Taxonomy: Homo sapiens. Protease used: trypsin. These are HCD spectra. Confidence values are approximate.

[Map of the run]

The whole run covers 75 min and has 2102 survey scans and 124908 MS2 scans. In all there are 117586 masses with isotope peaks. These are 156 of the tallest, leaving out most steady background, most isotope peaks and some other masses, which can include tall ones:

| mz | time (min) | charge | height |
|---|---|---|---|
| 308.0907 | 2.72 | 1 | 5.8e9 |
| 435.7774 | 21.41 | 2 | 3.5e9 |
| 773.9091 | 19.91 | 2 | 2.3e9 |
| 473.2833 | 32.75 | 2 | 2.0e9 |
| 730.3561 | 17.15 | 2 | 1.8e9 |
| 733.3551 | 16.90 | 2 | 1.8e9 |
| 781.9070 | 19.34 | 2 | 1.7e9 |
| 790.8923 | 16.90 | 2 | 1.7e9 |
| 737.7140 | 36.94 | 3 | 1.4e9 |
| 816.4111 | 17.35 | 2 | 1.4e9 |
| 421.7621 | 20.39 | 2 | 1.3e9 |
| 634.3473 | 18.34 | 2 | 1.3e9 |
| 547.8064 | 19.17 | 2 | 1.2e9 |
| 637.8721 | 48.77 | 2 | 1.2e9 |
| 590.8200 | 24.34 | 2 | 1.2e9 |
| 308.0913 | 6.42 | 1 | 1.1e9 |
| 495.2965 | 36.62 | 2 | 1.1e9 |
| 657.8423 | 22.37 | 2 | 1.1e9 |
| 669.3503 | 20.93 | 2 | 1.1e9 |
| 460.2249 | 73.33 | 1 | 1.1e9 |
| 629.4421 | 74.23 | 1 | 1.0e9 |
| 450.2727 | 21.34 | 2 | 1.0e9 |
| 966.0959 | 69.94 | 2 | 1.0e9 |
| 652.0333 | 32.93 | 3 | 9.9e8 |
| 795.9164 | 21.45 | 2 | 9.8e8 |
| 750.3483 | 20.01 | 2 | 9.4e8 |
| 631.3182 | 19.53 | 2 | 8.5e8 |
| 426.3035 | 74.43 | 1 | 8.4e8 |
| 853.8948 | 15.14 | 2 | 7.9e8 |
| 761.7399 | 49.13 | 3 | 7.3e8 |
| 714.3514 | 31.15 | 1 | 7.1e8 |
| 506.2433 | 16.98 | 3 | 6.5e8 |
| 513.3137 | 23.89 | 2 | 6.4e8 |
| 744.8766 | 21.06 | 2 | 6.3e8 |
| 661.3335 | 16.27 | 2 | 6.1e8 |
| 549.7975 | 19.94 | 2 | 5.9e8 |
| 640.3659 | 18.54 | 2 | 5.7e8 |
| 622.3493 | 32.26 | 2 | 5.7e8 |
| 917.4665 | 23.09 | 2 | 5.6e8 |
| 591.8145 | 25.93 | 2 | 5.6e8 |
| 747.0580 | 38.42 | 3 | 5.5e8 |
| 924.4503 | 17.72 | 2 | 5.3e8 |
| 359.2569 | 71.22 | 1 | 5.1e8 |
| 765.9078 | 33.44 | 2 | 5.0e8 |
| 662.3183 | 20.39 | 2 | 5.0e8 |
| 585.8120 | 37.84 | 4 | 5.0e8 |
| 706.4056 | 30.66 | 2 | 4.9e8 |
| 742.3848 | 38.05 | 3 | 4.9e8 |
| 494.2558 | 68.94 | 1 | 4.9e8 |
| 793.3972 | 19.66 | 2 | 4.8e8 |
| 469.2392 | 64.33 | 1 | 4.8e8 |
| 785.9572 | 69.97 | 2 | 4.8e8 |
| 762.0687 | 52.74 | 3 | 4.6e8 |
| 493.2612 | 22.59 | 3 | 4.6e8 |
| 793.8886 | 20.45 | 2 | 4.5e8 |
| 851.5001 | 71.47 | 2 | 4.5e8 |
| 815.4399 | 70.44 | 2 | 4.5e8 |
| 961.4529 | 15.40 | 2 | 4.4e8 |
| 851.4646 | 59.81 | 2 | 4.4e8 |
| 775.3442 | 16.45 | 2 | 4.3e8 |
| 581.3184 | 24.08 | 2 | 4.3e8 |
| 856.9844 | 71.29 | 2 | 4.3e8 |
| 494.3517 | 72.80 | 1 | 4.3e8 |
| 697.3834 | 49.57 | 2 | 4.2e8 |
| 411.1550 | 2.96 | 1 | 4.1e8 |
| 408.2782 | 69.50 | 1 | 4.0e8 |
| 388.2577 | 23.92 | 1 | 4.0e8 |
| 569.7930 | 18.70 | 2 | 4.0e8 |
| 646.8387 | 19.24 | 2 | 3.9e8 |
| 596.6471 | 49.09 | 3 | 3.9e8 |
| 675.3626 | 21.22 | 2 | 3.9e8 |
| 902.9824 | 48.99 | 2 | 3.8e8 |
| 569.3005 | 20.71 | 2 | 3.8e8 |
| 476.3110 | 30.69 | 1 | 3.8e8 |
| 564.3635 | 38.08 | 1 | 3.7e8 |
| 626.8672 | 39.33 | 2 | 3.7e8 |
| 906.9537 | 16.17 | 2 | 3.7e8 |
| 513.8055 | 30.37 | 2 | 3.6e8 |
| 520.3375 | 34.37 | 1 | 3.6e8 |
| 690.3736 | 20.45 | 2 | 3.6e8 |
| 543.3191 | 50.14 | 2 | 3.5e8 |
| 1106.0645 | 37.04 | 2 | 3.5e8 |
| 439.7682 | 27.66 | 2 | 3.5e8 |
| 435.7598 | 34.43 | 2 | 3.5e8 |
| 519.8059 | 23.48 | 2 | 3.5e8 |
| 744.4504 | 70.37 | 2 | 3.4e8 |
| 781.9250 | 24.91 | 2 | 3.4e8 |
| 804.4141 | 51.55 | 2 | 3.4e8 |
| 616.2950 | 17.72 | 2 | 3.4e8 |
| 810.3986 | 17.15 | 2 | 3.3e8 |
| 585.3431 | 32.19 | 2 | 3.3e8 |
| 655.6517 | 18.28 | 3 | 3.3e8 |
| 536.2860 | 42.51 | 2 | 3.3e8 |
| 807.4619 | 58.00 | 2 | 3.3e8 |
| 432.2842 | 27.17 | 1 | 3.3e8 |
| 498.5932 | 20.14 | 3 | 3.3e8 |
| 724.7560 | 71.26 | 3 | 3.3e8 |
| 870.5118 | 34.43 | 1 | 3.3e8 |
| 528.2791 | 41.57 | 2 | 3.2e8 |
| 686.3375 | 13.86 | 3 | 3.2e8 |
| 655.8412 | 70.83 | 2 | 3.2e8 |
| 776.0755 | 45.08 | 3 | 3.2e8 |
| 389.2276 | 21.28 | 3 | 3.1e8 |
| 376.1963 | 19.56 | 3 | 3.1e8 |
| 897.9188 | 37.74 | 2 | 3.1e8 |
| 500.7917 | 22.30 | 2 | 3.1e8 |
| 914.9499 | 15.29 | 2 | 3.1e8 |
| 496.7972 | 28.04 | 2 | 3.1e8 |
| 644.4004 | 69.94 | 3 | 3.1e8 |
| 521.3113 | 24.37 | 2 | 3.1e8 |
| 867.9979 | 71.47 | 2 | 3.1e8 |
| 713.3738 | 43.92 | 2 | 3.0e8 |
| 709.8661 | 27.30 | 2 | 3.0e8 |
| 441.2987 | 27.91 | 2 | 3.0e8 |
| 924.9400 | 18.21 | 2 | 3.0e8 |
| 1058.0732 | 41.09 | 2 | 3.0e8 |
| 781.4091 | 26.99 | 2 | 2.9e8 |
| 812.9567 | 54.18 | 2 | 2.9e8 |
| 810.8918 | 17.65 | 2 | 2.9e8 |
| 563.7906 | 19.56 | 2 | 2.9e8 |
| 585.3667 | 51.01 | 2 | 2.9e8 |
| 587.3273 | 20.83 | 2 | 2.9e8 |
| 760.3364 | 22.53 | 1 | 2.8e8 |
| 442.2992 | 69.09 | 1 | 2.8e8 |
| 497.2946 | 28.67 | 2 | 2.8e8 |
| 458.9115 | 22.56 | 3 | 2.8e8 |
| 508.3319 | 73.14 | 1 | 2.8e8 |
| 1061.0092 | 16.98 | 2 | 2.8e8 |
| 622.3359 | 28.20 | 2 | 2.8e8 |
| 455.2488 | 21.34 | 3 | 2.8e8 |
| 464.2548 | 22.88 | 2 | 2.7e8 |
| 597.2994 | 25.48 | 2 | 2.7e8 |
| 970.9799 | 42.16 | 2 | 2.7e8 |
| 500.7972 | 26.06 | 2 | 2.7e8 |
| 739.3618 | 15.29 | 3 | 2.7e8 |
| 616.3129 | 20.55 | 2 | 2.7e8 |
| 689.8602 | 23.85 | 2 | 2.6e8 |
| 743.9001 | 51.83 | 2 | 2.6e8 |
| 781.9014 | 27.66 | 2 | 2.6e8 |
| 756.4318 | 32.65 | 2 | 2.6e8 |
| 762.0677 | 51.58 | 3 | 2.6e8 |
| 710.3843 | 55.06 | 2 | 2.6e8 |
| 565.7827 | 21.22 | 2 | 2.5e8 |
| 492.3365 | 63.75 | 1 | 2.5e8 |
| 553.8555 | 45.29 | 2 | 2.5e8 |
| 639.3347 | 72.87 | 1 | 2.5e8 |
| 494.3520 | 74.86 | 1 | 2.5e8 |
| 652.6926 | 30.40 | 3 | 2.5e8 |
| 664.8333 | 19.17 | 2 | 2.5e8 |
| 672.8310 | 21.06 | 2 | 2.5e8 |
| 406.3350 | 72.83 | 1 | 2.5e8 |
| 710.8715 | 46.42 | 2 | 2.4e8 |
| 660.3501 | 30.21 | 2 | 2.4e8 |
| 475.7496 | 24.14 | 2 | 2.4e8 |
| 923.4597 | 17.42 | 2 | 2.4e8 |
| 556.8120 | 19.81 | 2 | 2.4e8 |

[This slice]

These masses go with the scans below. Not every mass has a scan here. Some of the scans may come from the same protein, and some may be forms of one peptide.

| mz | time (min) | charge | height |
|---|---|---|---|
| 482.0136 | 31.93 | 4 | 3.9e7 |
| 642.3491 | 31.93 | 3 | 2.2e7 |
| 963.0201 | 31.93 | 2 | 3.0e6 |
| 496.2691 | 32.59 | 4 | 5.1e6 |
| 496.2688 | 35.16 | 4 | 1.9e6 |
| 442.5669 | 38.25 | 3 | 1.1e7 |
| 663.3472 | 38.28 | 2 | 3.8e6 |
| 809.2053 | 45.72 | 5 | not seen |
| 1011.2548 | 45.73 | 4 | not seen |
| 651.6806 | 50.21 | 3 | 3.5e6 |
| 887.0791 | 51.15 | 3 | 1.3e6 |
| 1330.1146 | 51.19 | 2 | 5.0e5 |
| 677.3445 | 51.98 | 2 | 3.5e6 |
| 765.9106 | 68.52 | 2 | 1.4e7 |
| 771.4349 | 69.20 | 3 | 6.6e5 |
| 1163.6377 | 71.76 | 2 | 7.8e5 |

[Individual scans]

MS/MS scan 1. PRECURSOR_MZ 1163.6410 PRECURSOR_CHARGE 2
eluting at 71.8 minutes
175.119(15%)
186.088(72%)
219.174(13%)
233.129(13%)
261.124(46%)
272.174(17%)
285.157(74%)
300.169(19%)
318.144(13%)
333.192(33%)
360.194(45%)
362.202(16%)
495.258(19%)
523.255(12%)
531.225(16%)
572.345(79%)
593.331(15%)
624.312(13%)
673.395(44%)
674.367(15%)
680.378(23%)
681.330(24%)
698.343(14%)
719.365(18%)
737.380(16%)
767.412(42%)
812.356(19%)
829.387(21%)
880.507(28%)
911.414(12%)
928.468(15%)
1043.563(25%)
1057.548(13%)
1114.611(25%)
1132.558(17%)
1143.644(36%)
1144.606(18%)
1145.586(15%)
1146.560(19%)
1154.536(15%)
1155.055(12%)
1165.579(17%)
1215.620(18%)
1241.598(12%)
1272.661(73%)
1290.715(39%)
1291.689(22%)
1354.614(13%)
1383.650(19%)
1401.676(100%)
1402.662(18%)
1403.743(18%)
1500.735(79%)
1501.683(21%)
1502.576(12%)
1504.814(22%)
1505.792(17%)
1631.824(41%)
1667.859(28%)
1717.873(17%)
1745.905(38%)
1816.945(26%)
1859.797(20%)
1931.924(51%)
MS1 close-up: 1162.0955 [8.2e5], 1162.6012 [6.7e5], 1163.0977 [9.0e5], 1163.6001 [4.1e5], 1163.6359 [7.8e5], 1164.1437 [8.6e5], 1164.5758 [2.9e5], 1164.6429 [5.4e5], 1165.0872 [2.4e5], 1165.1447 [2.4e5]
Peak assignments:
mz,ion
362.202,y3 +QSK
572.345,y5 +PI
673.395,y6 +T
1143.644,y10
1290.715,y11 +F
1504.814,y13 +TL
300.169,b2 +IW
272.174,a2
Candidate: IWPYVYTLFSNK(+27.99)ITPIQSK [0.40]

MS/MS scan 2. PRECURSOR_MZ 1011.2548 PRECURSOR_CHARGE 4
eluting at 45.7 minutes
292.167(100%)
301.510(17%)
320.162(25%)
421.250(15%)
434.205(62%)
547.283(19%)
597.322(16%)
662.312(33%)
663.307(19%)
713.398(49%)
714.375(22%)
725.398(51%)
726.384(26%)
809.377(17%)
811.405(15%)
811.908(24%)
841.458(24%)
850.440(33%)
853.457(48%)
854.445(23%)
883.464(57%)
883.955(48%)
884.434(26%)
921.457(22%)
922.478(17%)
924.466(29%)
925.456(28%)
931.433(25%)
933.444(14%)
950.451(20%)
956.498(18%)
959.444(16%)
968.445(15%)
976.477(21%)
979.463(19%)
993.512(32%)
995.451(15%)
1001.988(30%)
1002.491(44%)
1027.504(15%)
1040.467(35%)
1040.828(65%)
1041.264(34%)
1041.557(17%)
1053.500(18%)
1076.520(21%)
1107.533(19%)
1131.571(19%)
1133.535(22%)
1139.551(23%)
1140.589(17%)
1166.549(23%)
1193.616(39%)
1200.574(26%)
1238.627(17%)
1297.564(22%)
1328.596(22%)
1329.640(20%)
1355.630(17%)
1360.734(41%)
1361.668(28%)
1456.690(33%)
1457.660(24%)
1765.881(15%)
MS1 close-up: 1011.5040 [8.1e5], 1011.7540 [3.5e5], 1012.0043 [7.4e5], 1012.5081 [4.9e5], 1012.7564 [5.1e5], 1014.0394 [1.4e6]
Peak assignments:
mz,ion
713.398,y7
421.250,y8++ +K
956.498,y9 +D
1200.574,y11 +ED
1456.690,y13 +QQ
1765.881,y16 +PLV
883.464,y16++
976.477,y18++ +GE
1076.520,y20++ +VT
320.162,b2 +(+57.02)-VY
434.205,b3 +N
547.283,b4 +L
662.312,b5 +D
809.377,b6 +F
995.451,b17++
292.167,a2
Candidate: (+57.02)-VYNLDFNPPHVHGIDDVTGEPLVQQEDDKPEAVAAR [0.40]

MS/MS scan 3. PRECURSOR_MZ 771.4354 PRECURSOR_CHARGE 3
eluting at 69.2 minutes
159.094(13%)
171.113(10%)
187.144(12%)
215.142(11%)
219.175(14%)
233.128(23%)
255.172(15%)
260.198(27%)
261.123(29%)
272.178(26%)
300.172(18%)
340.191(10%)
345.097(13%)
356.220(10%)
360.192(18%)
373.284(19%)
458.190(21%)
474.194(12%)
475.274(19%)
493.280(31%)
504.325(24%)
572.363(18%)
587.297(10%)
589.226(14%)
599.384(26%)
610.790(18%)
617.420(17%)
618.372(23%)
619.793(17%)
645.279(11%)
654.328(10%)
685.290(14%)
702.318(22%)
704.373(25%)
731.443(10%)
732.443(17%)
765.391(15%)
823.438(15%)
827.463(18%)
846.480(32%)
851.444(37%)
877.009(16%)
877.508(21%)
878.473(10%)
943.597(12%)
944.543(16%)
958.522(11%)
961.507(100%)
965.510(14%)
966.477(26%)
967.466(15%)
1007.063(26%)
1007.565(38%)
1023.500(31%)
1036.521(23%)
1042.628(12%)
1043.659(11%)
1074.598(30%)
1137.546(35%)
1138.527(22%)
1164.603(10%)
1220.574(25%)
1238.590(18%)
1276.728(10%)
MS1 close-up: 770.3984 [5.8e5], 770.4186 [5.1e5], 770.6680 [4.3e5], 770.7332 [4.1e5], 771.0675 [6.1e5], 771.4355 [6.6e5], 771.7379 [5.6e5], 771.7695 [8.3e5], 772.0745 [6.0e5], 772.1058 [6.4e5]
Peak assignments:
mz,ion
1042.628,y9
1276.728,y11 +FS
827.463,y14++ +YTL
877.009,y15++ +V
958.522,y16++ +Y
1007.063,y17++ +P
300.172,b2 +IW
1074.598,b18-H2O++
272.178,a2
159.094,immonium W
877.508,y15++ isotope
1007.565,y17++ isotope
Candidate: IWPYVYTLFSNK(+14.02)ITPIQSK [0.30]

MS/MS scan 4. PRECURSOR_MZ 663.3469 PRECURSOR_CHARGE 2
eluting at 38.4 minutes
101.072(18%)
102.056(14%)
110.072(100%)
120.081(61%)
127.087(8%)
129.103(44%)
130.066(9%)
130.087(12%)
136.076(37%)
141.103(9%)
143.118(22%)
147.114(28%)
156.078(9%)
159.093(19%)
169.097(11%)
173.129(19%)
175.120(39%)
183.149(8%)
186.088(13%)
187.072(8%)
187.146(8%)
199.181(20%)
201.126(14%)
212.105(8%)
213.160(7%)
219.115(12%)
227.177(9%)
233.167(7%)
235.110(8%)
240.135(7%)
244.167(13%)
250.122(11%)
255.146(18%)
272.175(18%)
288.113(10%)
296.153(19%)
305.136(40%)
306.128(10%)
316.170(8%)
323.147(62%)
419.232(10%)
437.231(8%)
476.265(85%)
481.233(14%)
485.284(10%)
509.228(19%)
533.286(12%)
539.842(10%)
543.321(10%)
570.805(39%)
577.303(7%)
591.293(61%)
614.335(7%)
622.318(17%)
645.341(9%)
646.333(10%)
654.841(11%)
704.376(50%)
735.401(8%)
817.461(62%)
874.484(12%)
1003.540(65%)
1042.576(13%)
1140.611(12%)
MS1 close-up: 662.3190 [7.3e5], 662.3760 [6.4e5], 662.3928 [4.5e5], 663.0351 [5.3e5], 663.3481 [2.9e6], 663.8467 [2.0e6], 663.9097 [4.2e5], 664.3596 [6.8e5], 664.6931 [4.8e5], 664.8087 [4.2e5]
Peak assignments:
mz,ion
175.120,y1 +R
272.175,y2 +P
476.265,y4 +GF
591.293,y5 +D
296.153,y5++
704.376,y6 +L
817.461,y7 +L
1003.540,y8 +W
1140.611,y9 +H
570.805,y9++
186.088,b2 +GQ
323.147,b3 +H
509.228,b4 +W
622.318,b5 +L
735.401,b6 +L
255.146,y2-NH3
305.136,b3-H2O
481.233,a4
654.841,prec-NH3++
199.181,int. LL-CO
227.177,int. LL
437.231,int. HWL
101.072,immonium Q
110.072,immonium H
120.081,immonium F
159.093,immonium W
Candidate: GQHWLLDGFPR [0.99]

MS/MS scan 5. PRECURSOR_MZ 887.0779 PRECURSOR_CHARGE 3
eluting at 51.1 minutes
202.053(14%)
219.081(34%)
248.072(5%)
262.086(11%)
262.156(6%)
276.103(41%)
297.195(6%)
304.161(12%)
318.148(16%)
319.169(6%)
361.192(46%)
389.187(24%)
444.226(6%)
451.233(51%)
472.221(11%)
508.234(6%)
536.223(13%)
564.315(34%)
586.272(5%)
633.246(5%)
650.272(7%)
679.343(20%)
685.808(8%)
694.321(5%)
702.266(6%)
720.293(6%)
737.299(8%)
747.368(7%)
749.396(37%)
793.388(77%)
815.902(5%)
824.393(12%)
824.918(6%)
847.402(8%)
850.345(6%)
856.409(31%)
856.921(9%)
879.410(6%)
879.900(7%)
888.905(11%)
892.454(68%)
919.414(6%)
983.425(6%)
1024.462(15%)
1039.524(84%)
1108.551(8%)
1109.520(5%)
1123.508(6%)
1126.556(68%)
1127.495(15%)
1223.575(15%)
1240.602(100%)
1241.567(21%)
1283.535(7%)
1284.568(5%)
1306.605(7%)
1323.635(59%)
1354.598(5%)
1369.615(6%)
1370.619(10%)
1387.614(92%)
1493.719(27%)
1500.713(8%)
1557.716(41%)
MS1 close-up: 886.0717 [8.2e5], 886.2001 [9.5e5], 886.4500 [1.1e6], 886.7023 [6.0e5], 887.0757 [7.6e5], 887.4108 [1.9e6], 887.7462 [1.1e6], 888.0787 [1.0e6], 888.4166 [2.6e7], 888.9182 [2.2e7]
Peak assignments:
mz,ion
262.156,y2 +SR
319.169,y3 +G
749.396,y7
1024.462,y9 +C(+57.02)D
1123.508,y10 +V
1283.535,y11 +C(+57.02)
1354.598,y12 +A
248.072,b2 +SC(+57.02)
850.345,b7
847.402,y8-NH3
Candidate: SC(+57.02)YQDPVTLQLAC(+57.02)VC(+57.02)DPGYIGSR [0.90]

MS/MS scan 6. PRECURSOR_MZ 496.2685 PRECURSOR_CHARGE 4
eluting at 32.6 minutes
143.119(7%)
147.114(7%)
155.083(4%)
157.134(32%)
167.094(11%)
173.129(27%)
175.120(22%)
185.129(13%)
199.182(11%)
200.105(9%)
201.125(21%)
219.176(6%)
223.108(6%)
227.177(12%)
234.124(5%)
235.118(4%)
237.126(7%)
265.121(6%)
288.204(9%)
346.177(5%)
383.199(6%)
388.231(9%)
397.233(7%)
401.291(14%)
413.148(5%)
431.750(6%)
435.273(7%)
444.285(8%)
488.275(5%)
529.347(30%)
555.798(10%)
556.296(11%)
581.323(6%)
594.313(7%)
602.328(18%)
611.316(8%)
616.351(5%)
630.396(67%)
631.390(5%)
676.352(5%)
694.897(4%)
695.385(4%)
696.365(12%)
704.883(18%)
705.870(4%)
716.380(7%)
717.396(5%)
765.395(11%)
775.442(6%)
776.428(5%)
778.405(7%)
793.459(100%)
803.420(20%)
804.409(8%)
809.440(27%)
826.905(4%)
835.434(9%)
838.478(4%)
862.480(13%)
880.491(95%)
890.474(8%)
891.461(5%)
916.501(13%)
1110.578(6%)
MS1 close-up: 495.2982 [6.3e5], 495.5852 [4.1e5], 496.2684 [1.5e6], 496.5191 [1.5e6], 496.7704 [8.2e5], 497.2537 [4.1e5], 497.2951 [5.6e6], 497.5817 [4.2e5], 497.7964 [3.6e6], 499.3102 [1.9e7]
Peak assignments:
mz,ion
175.120,y1 +R
288.204,y2 +L
435.273,y3 +F
716.380,y6 +SGH
803.420,y7 +S
916.501,y8 +L
1110.578,y9 +H(+57.02)
555.798,y9++
704.883,y12++ +GLQ
778.405,y13++ +F
835.434,y14++ +N
185.129,b2 +IA
705.870,b13++
611.316,y10-NH3++
696.365,y12-NH3++
826.905,y14-NH3++
556.296,b5-H2O
765.395,b14-H2O++
157.134,a2
Candidate: IAQNFGLQH(+57.02)LSSGHFLR [0.90]

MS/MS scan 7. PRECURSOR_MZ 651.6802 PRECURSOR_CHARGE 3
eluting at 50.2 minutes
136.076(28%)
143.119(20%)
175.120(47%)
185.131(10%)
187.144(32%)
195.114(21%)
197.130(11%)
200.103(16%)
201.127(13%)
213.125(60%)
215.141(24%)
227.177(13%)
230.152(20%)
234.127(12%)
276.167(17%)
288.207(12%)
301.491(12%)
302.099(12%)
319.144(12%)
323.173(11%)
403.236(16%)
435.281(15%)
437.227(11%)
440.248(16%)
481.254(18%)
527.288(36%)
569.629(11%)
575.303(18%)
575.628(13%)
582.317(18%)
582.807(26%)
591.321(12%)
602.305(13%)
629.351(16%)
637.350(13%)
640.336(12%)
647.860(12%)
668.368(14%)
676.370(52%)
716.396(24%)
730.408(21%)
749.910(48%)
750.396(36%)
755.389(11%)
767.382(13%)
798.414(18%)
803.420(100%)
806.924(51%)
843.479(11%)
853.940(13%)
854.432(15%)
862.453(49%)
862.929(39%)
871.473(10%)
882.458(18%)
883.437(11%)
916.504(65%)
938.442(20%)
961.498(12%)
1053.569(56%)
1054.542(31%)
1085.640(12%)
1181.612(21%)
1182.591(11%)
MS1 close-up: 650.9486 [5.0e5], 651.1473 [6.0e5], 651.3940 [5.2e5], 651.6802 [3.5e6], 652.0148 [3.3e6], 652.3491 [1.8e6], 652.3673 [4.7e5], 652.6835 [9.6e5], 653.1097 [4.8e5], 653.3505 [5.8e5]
Relative to scan 6, the neutral mass is about 29.03 Da lighter. Recurring here: scan 6's y1, y2, y3, y6, y7 and y8.
Peak assignments:
mz,ion
175.120,y1 +R
288.207,y2 +L
435.281,y3 +F
629.351,y5 +GH
716.396,y6 +S
803.420,y7 +S
916.504,y8 +L
1053.569,y9 +H
527.288,y9++
1181.612,y10 +Q
591.321,y10++
647.860,y11++ +L
676.370,y12++ +G
749.910,y13++ +F
806.924,y14++ +N
213.125,b2 +(+27.99)-IA
602.305,b5 +QNF
582.317,y10-H2O++
582.807,y10-NH3++
798.414,y14-NH3++
862.453,y15-NH3++
195.114,b2-H2O
323.173,b3-H2O
755.389,b7-NH3
882.458,b8-H2O
883.437,b8-NH3
185.131,a2
200.103,int. AQ
201.127,int. LS
319.144,int. NFG
Candidate: (+27.99)-IAQNFGLQHLSSGHFLR [0.65]

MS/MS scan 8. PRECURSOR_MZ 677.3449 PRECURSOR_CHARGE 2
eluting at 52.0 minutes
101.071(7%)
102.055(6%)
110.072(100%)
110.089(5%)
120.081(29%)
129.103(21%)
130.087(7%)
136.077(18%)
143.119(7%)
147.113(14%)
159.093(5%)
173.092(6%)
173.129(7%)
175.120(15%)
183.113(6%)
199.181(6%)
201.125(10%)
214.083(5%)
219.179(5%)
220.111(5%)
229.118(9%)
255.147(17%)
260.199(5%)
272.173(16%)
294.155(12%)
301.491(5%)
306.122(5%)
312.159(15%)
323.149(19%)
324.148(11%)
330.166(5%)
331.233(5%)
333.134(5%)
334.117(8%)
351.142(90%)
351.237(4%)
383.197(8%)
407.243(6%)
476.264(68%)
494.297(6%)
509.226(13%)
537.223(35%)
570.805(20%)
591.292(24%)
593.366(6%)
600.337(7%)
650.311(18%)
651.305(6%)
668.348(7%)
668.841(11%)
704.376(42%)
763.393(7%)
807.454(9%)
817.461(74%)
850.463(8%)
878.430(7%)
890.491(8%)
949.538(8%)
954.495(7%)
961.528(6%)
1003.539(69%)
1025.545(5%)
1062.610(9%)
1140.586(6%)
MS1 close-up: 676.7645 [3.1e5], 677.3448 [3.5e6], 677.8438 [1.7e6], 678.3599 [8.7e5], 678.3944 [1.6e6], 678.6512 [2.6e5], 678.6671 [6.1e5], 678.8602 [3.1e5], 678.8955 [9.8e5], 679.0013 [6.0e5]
Compared with scan 4, this peptide measures about 28.00 Da heavier. The peaks in common include that scan's y1, y2, y4, y5, y6, y7, y8 and y9++. Shifted by that mass: that scan's b2 to 214.083, b3 to 351.142, b4 to 537.223, b5 to 650.311, b6 to 763.393.
Peak assignments:
mz,ion
175.120,y1 +R
272.173,y2 +P
476.264,y4 +GF
591.292,y5 +D
704.376,y6 +L
817.461,y7 +L
1003.539,y8 +W
570.805,y9++ +H
214.083,b2 +(+27.99)-GQ
351.142,b3 +H
537.223,b4 +W
650.311,b5 +L
763.393,b6 +L
255.147,y2-NH3
333.134,b3-H2O
334.117,b3-NH3
323.149,a3
509.226,a4
201.125,int. LD-CO
229.118,int. LD
324.148,int. HW
101.071,immonium Q
110.072,immonium H
120.081,immonium F
159.093,immonium W
Candidate: (+27.99)-GQHWLLDGFPR [0.85]

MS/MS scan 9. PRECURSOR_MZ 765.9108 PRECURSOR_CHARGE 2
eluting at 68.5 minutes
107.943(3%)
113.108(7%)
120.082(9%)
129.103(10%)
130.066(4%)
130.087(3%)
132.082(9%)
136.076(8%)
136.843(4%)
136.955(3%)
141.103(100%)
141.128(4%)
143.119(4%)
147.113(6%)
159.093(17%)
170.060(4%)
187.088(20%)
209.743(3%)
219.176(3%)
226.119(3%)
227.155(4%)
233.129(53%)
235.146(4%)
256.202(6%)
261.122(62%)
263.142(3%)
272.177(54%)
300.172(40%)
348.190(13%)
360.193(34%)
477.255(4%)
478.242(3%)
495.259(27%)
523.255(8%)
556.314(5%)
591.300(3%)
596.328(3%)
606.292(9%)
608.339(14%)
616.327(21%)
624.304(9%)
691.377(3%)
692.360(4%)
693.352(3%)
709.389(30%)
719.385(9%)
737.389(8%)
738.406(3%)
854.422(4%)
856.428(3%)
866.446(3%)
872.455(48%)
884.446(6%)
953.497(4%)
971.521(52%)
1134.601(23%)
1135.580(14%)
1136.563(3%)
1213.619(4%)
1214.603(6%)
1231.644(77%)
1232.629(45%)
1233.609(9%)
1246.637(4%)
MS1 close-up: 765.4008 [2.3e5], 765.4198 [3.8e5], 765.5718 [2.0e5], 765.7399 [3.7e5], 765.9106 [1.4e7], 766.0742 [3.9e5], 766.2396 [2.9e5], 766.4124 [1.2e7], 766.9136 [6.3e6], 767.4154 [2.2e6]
Peak assignments:
mz,ion
147.113,y1 +K
348.190,y3 +SN
495.259,y4 +F
608.339,y5 +L
709.389,y6 +T
872.455,y7 +Y
971.521,y8 +V
1134.601,y9 +Y
1231.644,y10 +P
616.327,y10++
300.172,b2 +IW
129.103,y1-H2O
130.087,y1-NH3
477.255,y4-H2O
691.377,y6-H2O
692.360,y6-NH3
1213.619,y10-H2O
1214.603,y10-NH3
272.177,a2
233.129,int. PY-CO
235.146,int. YV-CO
261.122,int. PY
263.142,int. YV
360.193,int. PYV
523.255,int. PYVY
624.304,int. PYVYT
737.389,int. PYVYTL
120.082,immonium F
136.076,immonium Y
159.093,immonium W
Candidate: IWPYVYTLFSNK [0.99]

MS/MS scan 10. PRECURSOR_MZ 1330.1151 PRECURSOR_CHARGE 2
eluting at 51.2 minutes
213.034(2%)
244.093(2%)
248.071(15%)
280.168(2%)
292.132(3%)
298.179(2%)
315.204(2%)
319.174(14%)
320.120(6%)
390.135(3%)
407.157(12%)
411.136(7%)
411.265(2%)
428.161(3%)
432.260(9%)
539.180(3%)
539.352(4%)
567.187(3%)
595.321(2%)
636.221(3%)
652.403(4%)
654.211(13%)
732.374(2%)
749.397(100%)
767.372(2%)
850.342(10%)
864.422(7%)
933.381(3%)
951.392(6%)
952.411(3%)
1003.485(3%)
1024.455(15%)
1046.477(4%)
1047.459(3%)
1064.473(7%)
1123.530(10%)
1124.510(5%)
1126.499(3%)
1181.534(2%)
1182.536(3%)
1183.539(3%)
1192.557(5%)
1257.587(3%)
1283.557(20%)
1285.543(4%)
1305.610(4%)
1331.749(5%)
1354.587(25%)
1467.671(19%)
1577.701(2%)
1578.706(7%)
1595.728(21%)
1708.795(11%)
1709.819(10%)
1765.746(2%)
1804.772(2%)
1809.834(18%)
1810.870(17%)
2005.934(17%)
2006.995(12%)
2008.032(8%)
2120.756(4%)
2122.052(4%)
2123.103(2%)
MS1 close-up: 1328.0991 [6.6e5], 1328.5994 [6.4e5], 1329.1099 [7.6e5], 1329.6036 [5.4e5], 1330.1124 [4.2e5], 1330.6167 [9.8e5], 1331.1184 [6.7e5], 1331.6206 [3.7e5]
The same neutral mass as scan 5, in a different charge state and at about the same time. Shared peaks include scan 5's b2, b7, y3, y7, y9, y10, y11 and y12.
Peak assignments:
mz,ion
319.174,y3 +GSR
432.260,y4 +I
595.321,y5 +Y
749.397,y7 +PG
864.422,y8 +D
1024.455,y9 +C(+57.02)
1123.530,y10 +V
1283.557,y11 +C(+57.02)
1354.587,y12 +A
1467.671,y13 +L
1595.728,y14 +Q
1708.795,y15 +L
1809.834,y16 +T
1003.485,y18++ +PV
248.071,b2 +SC(+57.02)
411.136,b3 +Y
654.211,b5 +QD
850.342,b7 +PV
951.392,b8 +T
1064.473,b9 +L
1305.610,b11 +QL
732.374,y7-NH3
1577.701,y14-H2O
1578.706,y14-NH3
636.221,b5-H2O
933.381,b8-H2O
1046.477,b9-H2O
1047.459,b9-NH3
244.093,int. QD
280.168,int. PVT-H2O
292.132,int. YQ
298.179,int. PVT
407.157,int. YQD
567.187,int. C(+57.02)YQD
652.403,int. PVTLQL
Candidate: SC(+57.02)YQDPVTLQLAC(+57.02)VC(+57.02)DPGYIGSR [0.99]

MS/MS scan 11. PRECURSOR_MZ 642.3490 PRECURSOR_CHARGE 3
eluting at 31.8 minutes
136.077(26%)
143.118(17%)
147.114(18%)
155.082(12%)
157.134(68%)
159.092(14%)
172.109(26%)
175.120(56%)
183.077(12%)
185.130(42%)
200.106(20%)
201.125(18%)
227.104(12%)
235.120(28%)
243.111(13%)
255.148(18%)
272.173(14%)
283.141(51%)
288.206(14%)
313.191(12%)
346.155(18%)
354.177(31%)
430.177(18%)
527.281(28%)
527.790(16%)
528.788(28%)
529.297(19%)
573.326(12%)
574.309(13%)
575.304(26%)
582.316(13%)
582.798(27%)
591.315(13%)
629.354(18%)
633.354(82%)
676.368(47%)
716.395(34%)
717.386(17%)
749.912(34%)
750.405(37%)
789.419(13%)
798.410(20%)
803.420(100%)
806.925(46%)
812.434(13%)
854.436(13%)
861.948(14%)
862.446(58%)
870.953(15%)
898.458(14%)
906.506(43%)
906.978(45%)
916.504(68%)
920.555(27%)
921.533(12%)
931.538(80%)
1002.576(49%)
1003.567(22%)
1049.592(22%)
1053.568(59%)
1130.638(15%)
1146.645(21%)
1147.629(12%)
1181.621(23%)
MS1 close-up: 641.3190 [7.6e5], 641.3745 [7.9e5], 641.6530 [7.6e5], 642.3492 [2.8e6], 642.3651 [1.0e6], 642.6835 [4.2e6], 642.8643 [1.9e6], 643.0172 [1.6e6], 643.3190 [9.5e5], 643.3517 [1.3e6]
Compared with scan 6, the neutral mass is about 57.02 Da lighter. Recurring here: that scan's b2, y1, y2, y6, y7 and y8. Moved by the same mass, divided by the ion's charge: scan 6's y9 to 1053.568, y9++ to 527.281, y12++ to 676.368, y13++ to 749.912, y14++ to 806.925.
Peak assignments:
mz,ion
175.120,y1 +R
288.206,y2 +L
629.354,y5 +GHF
716.395,y6 +S
803.420,y7 +S
916.504,y8 +L
1053.568,y9 +H
527.281,y9++
1181.621,y10 +Q
591.315,y10++
676.368,y12++ +GL
749.912,y13++ +F
806.925,y14++ +N
870.953,y15++ +Q
185.130,b2 +IA
313.191,b3 +Q
574.309,b5 +NF
582.316,y10-H2O++
582.798,y10-NH3++
798.410,y14-NH3++
861.948,y15-H2O++
862.446,y15-NH3++
157.134,a2
172.109,int. AQ-CO
200.106,int. AQ
201.125,int. LS
243.111,int. QN
Candidate: IAQNFGLQHLSSGHFLR [0.99]

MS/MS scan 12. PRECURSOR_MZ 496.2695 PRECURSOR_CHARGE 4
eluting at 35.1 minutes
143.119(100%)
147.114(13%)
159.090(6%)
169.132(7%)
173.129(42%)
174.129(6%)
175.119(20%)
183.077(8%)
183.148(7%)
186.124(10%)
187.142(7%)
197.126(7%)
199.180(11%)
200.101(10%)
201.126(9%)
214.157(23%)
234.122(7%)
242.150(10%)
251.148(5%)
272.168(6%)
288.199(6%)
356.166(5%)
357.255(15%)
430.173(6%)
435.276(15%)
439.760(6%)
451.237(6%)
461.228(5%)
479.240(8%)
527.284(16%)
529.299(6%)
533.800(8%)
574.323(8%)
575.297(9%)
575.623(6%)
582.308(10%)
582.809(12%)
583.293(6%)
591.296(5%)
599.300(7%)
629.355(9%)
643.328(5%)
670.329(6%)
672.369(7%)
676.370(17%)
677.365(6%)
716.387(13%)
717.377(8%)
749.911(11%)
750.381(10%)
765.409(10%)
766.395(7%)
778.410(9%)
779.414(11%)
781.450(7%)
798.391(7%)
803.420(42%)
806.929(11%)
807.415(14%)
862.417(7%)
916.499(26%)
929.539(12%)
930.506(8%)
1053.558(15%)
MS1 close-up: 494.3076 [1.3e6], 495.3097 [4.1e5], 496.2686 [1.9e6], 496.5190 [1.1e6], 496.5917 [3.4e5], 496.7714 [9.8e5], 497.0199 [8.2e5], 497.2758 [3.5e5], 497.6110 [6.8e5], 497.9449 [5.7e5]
The same precursor as scan 6, but 3 min later. A modification may sit on another residue here, which would move the fragments between the two sites. Recurring here: that scan's y1, y2, y3, y6, y7 and y8.
Peak assignments:
mz,ion
175.119,y1 +R
288.199,y2 +L
435.276,y3 +F
629.355,y5 +GH
716.387,y6 +S
803.420,y7 +S
916.499,y8 +L
1053.558,y9 +H
527.284,y9++
676.370,y12++ +GLQ
749.911,y13++ +F
806.929,y14++ +N
242.150,b2 +(+57.02)-IA
582.308,y10-H2O++
582.809,y10-NH3++
670.329,b6-H2O
143.119,a1
214.157,a2
173.129,int. LS-CO
201.126,int. LS
Candidate: (+57.02)-IAQNFGLQHLSSGHFLR [0.65]

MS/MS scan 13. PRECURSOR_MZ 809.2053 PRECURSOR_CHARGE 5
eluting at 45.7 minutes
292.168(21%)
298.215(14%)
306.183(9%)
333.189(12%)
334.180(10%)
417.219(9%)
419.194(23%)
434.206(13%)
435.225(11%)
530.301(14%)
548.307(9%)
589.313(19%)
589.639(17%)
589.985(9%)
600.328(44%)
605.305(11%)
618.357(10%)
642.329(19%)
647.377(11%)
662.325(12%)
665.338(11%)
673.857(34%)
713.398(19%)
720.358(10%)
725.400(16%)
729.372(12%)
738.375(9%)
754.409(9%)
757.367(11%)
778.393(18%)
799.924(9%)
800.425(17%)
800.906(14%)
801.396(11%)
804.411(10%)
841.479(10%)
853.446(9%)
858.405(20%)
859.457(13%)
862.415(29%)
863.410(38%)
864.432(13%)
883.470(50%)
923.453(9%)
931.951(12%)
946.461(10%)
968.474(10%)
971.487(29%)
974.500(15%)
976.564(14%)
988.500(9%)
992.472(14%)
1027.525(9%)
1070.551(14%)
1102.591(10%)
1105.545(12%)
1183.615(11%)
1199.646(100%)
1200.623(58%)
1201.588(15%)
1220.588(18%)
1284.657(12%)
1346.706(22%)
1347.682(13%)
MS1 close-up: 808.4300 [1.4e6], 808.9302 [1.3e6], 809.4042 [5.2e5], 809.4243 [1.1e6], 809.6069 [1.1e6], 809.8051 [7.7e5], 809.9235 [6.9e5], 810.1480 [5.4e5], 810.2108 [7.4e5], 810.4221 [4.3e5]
Peak assignments:
mz,ion
713.398,y7
841.479,y8 +K
778.393,y14++
883.470,y16++ +PL
589.313,y16+++
434.206,b3 +(+57.02)-VYN
662.325,b5 +LD
720.358,y13-NH3++
1284.657,b23-H2O++
292.168,a2
Candidate: (+57.02)-VYNLDFNPPHVHGIDDVTGEPLVQQEDDKPEAVAAR [0.35]

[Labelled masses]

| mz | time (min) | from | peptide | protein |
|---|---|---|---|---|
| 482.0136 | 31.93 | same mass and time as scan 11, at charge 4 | IAQNFGLQHLSSGHFLR | AK4 |
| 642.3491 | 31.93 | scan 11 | IAQNFGLQHLSSGHFLR | AK4 |
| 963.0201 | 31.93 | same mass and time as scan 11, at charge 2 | IAQNFGLQHLSSGHFLR | AK4 |
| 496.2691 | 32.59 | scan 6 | IAQNFGLQH(+57.02)LSSGHFLR | AK4 |
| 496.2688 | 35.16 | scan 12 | (+57.02)-IAQNFGLQHLSSGHFLR (uncertain) | AK4, if the peptide is right |
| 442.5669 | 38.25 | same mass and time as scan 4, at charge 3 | GQHWLLDGFPR | AK4 |
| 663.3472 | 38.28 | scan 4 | GQHWLLDGFPR | AK4 |
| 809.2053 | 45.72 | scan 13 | (+57.02)-VYNLDFNPPHVHGIDDVTGEPLVQQEDDKPEAVAAR (only a guess) | AK4, if the peptide is right |
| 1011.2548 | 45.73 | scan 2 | (+57.02)-VYNLDFNPPHVHGIDDVTGEPLVQQEDDKPEAVAAR (only a guess) | AK4, if the peptide is right |
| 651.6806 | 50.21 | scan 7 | (+27.99)-IAQNFGLQHLSSGHFLR (uncertain) | AK4, if the peptide is right |
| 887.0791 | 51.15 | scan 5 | SC(+57.02)YQDPVTLQLAC(+57.02)VC(+57.02)DPGYIGSR | LAMB1 |
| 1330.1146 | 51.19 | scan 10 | SC(+57.02)YQDPVTLQLAC(+57.02)VC(+57.02)DPGYIGSR | LAMB1 |
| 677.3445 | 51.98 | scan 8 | (+27.99)-GQHWLLDGFPR | AK4 |
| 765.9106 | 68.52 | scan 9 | IWPYVYTLFSNK | AK4 |
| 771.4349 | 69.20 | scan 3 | IWPYVYTLFSNK(+14.02)ITPIQSK (only a guess) | AK4, if the peptide is right |
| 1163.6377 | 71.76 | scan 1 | IWPYVYTLFSNK(+27.99)ITPIQSK (only a guess) | AK4, if the peptide is right |

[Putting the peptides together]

- Scans 4, 6, 8, 9 and 11: 3 peptides of Adenylate kinase 4, mitochondrial (AK4, P27144). These scans cover residues 25-41, 82-92 and 202-213 of its 223 residues. Scans 1, 2, 3, 7, 12 and 13 may belong here too.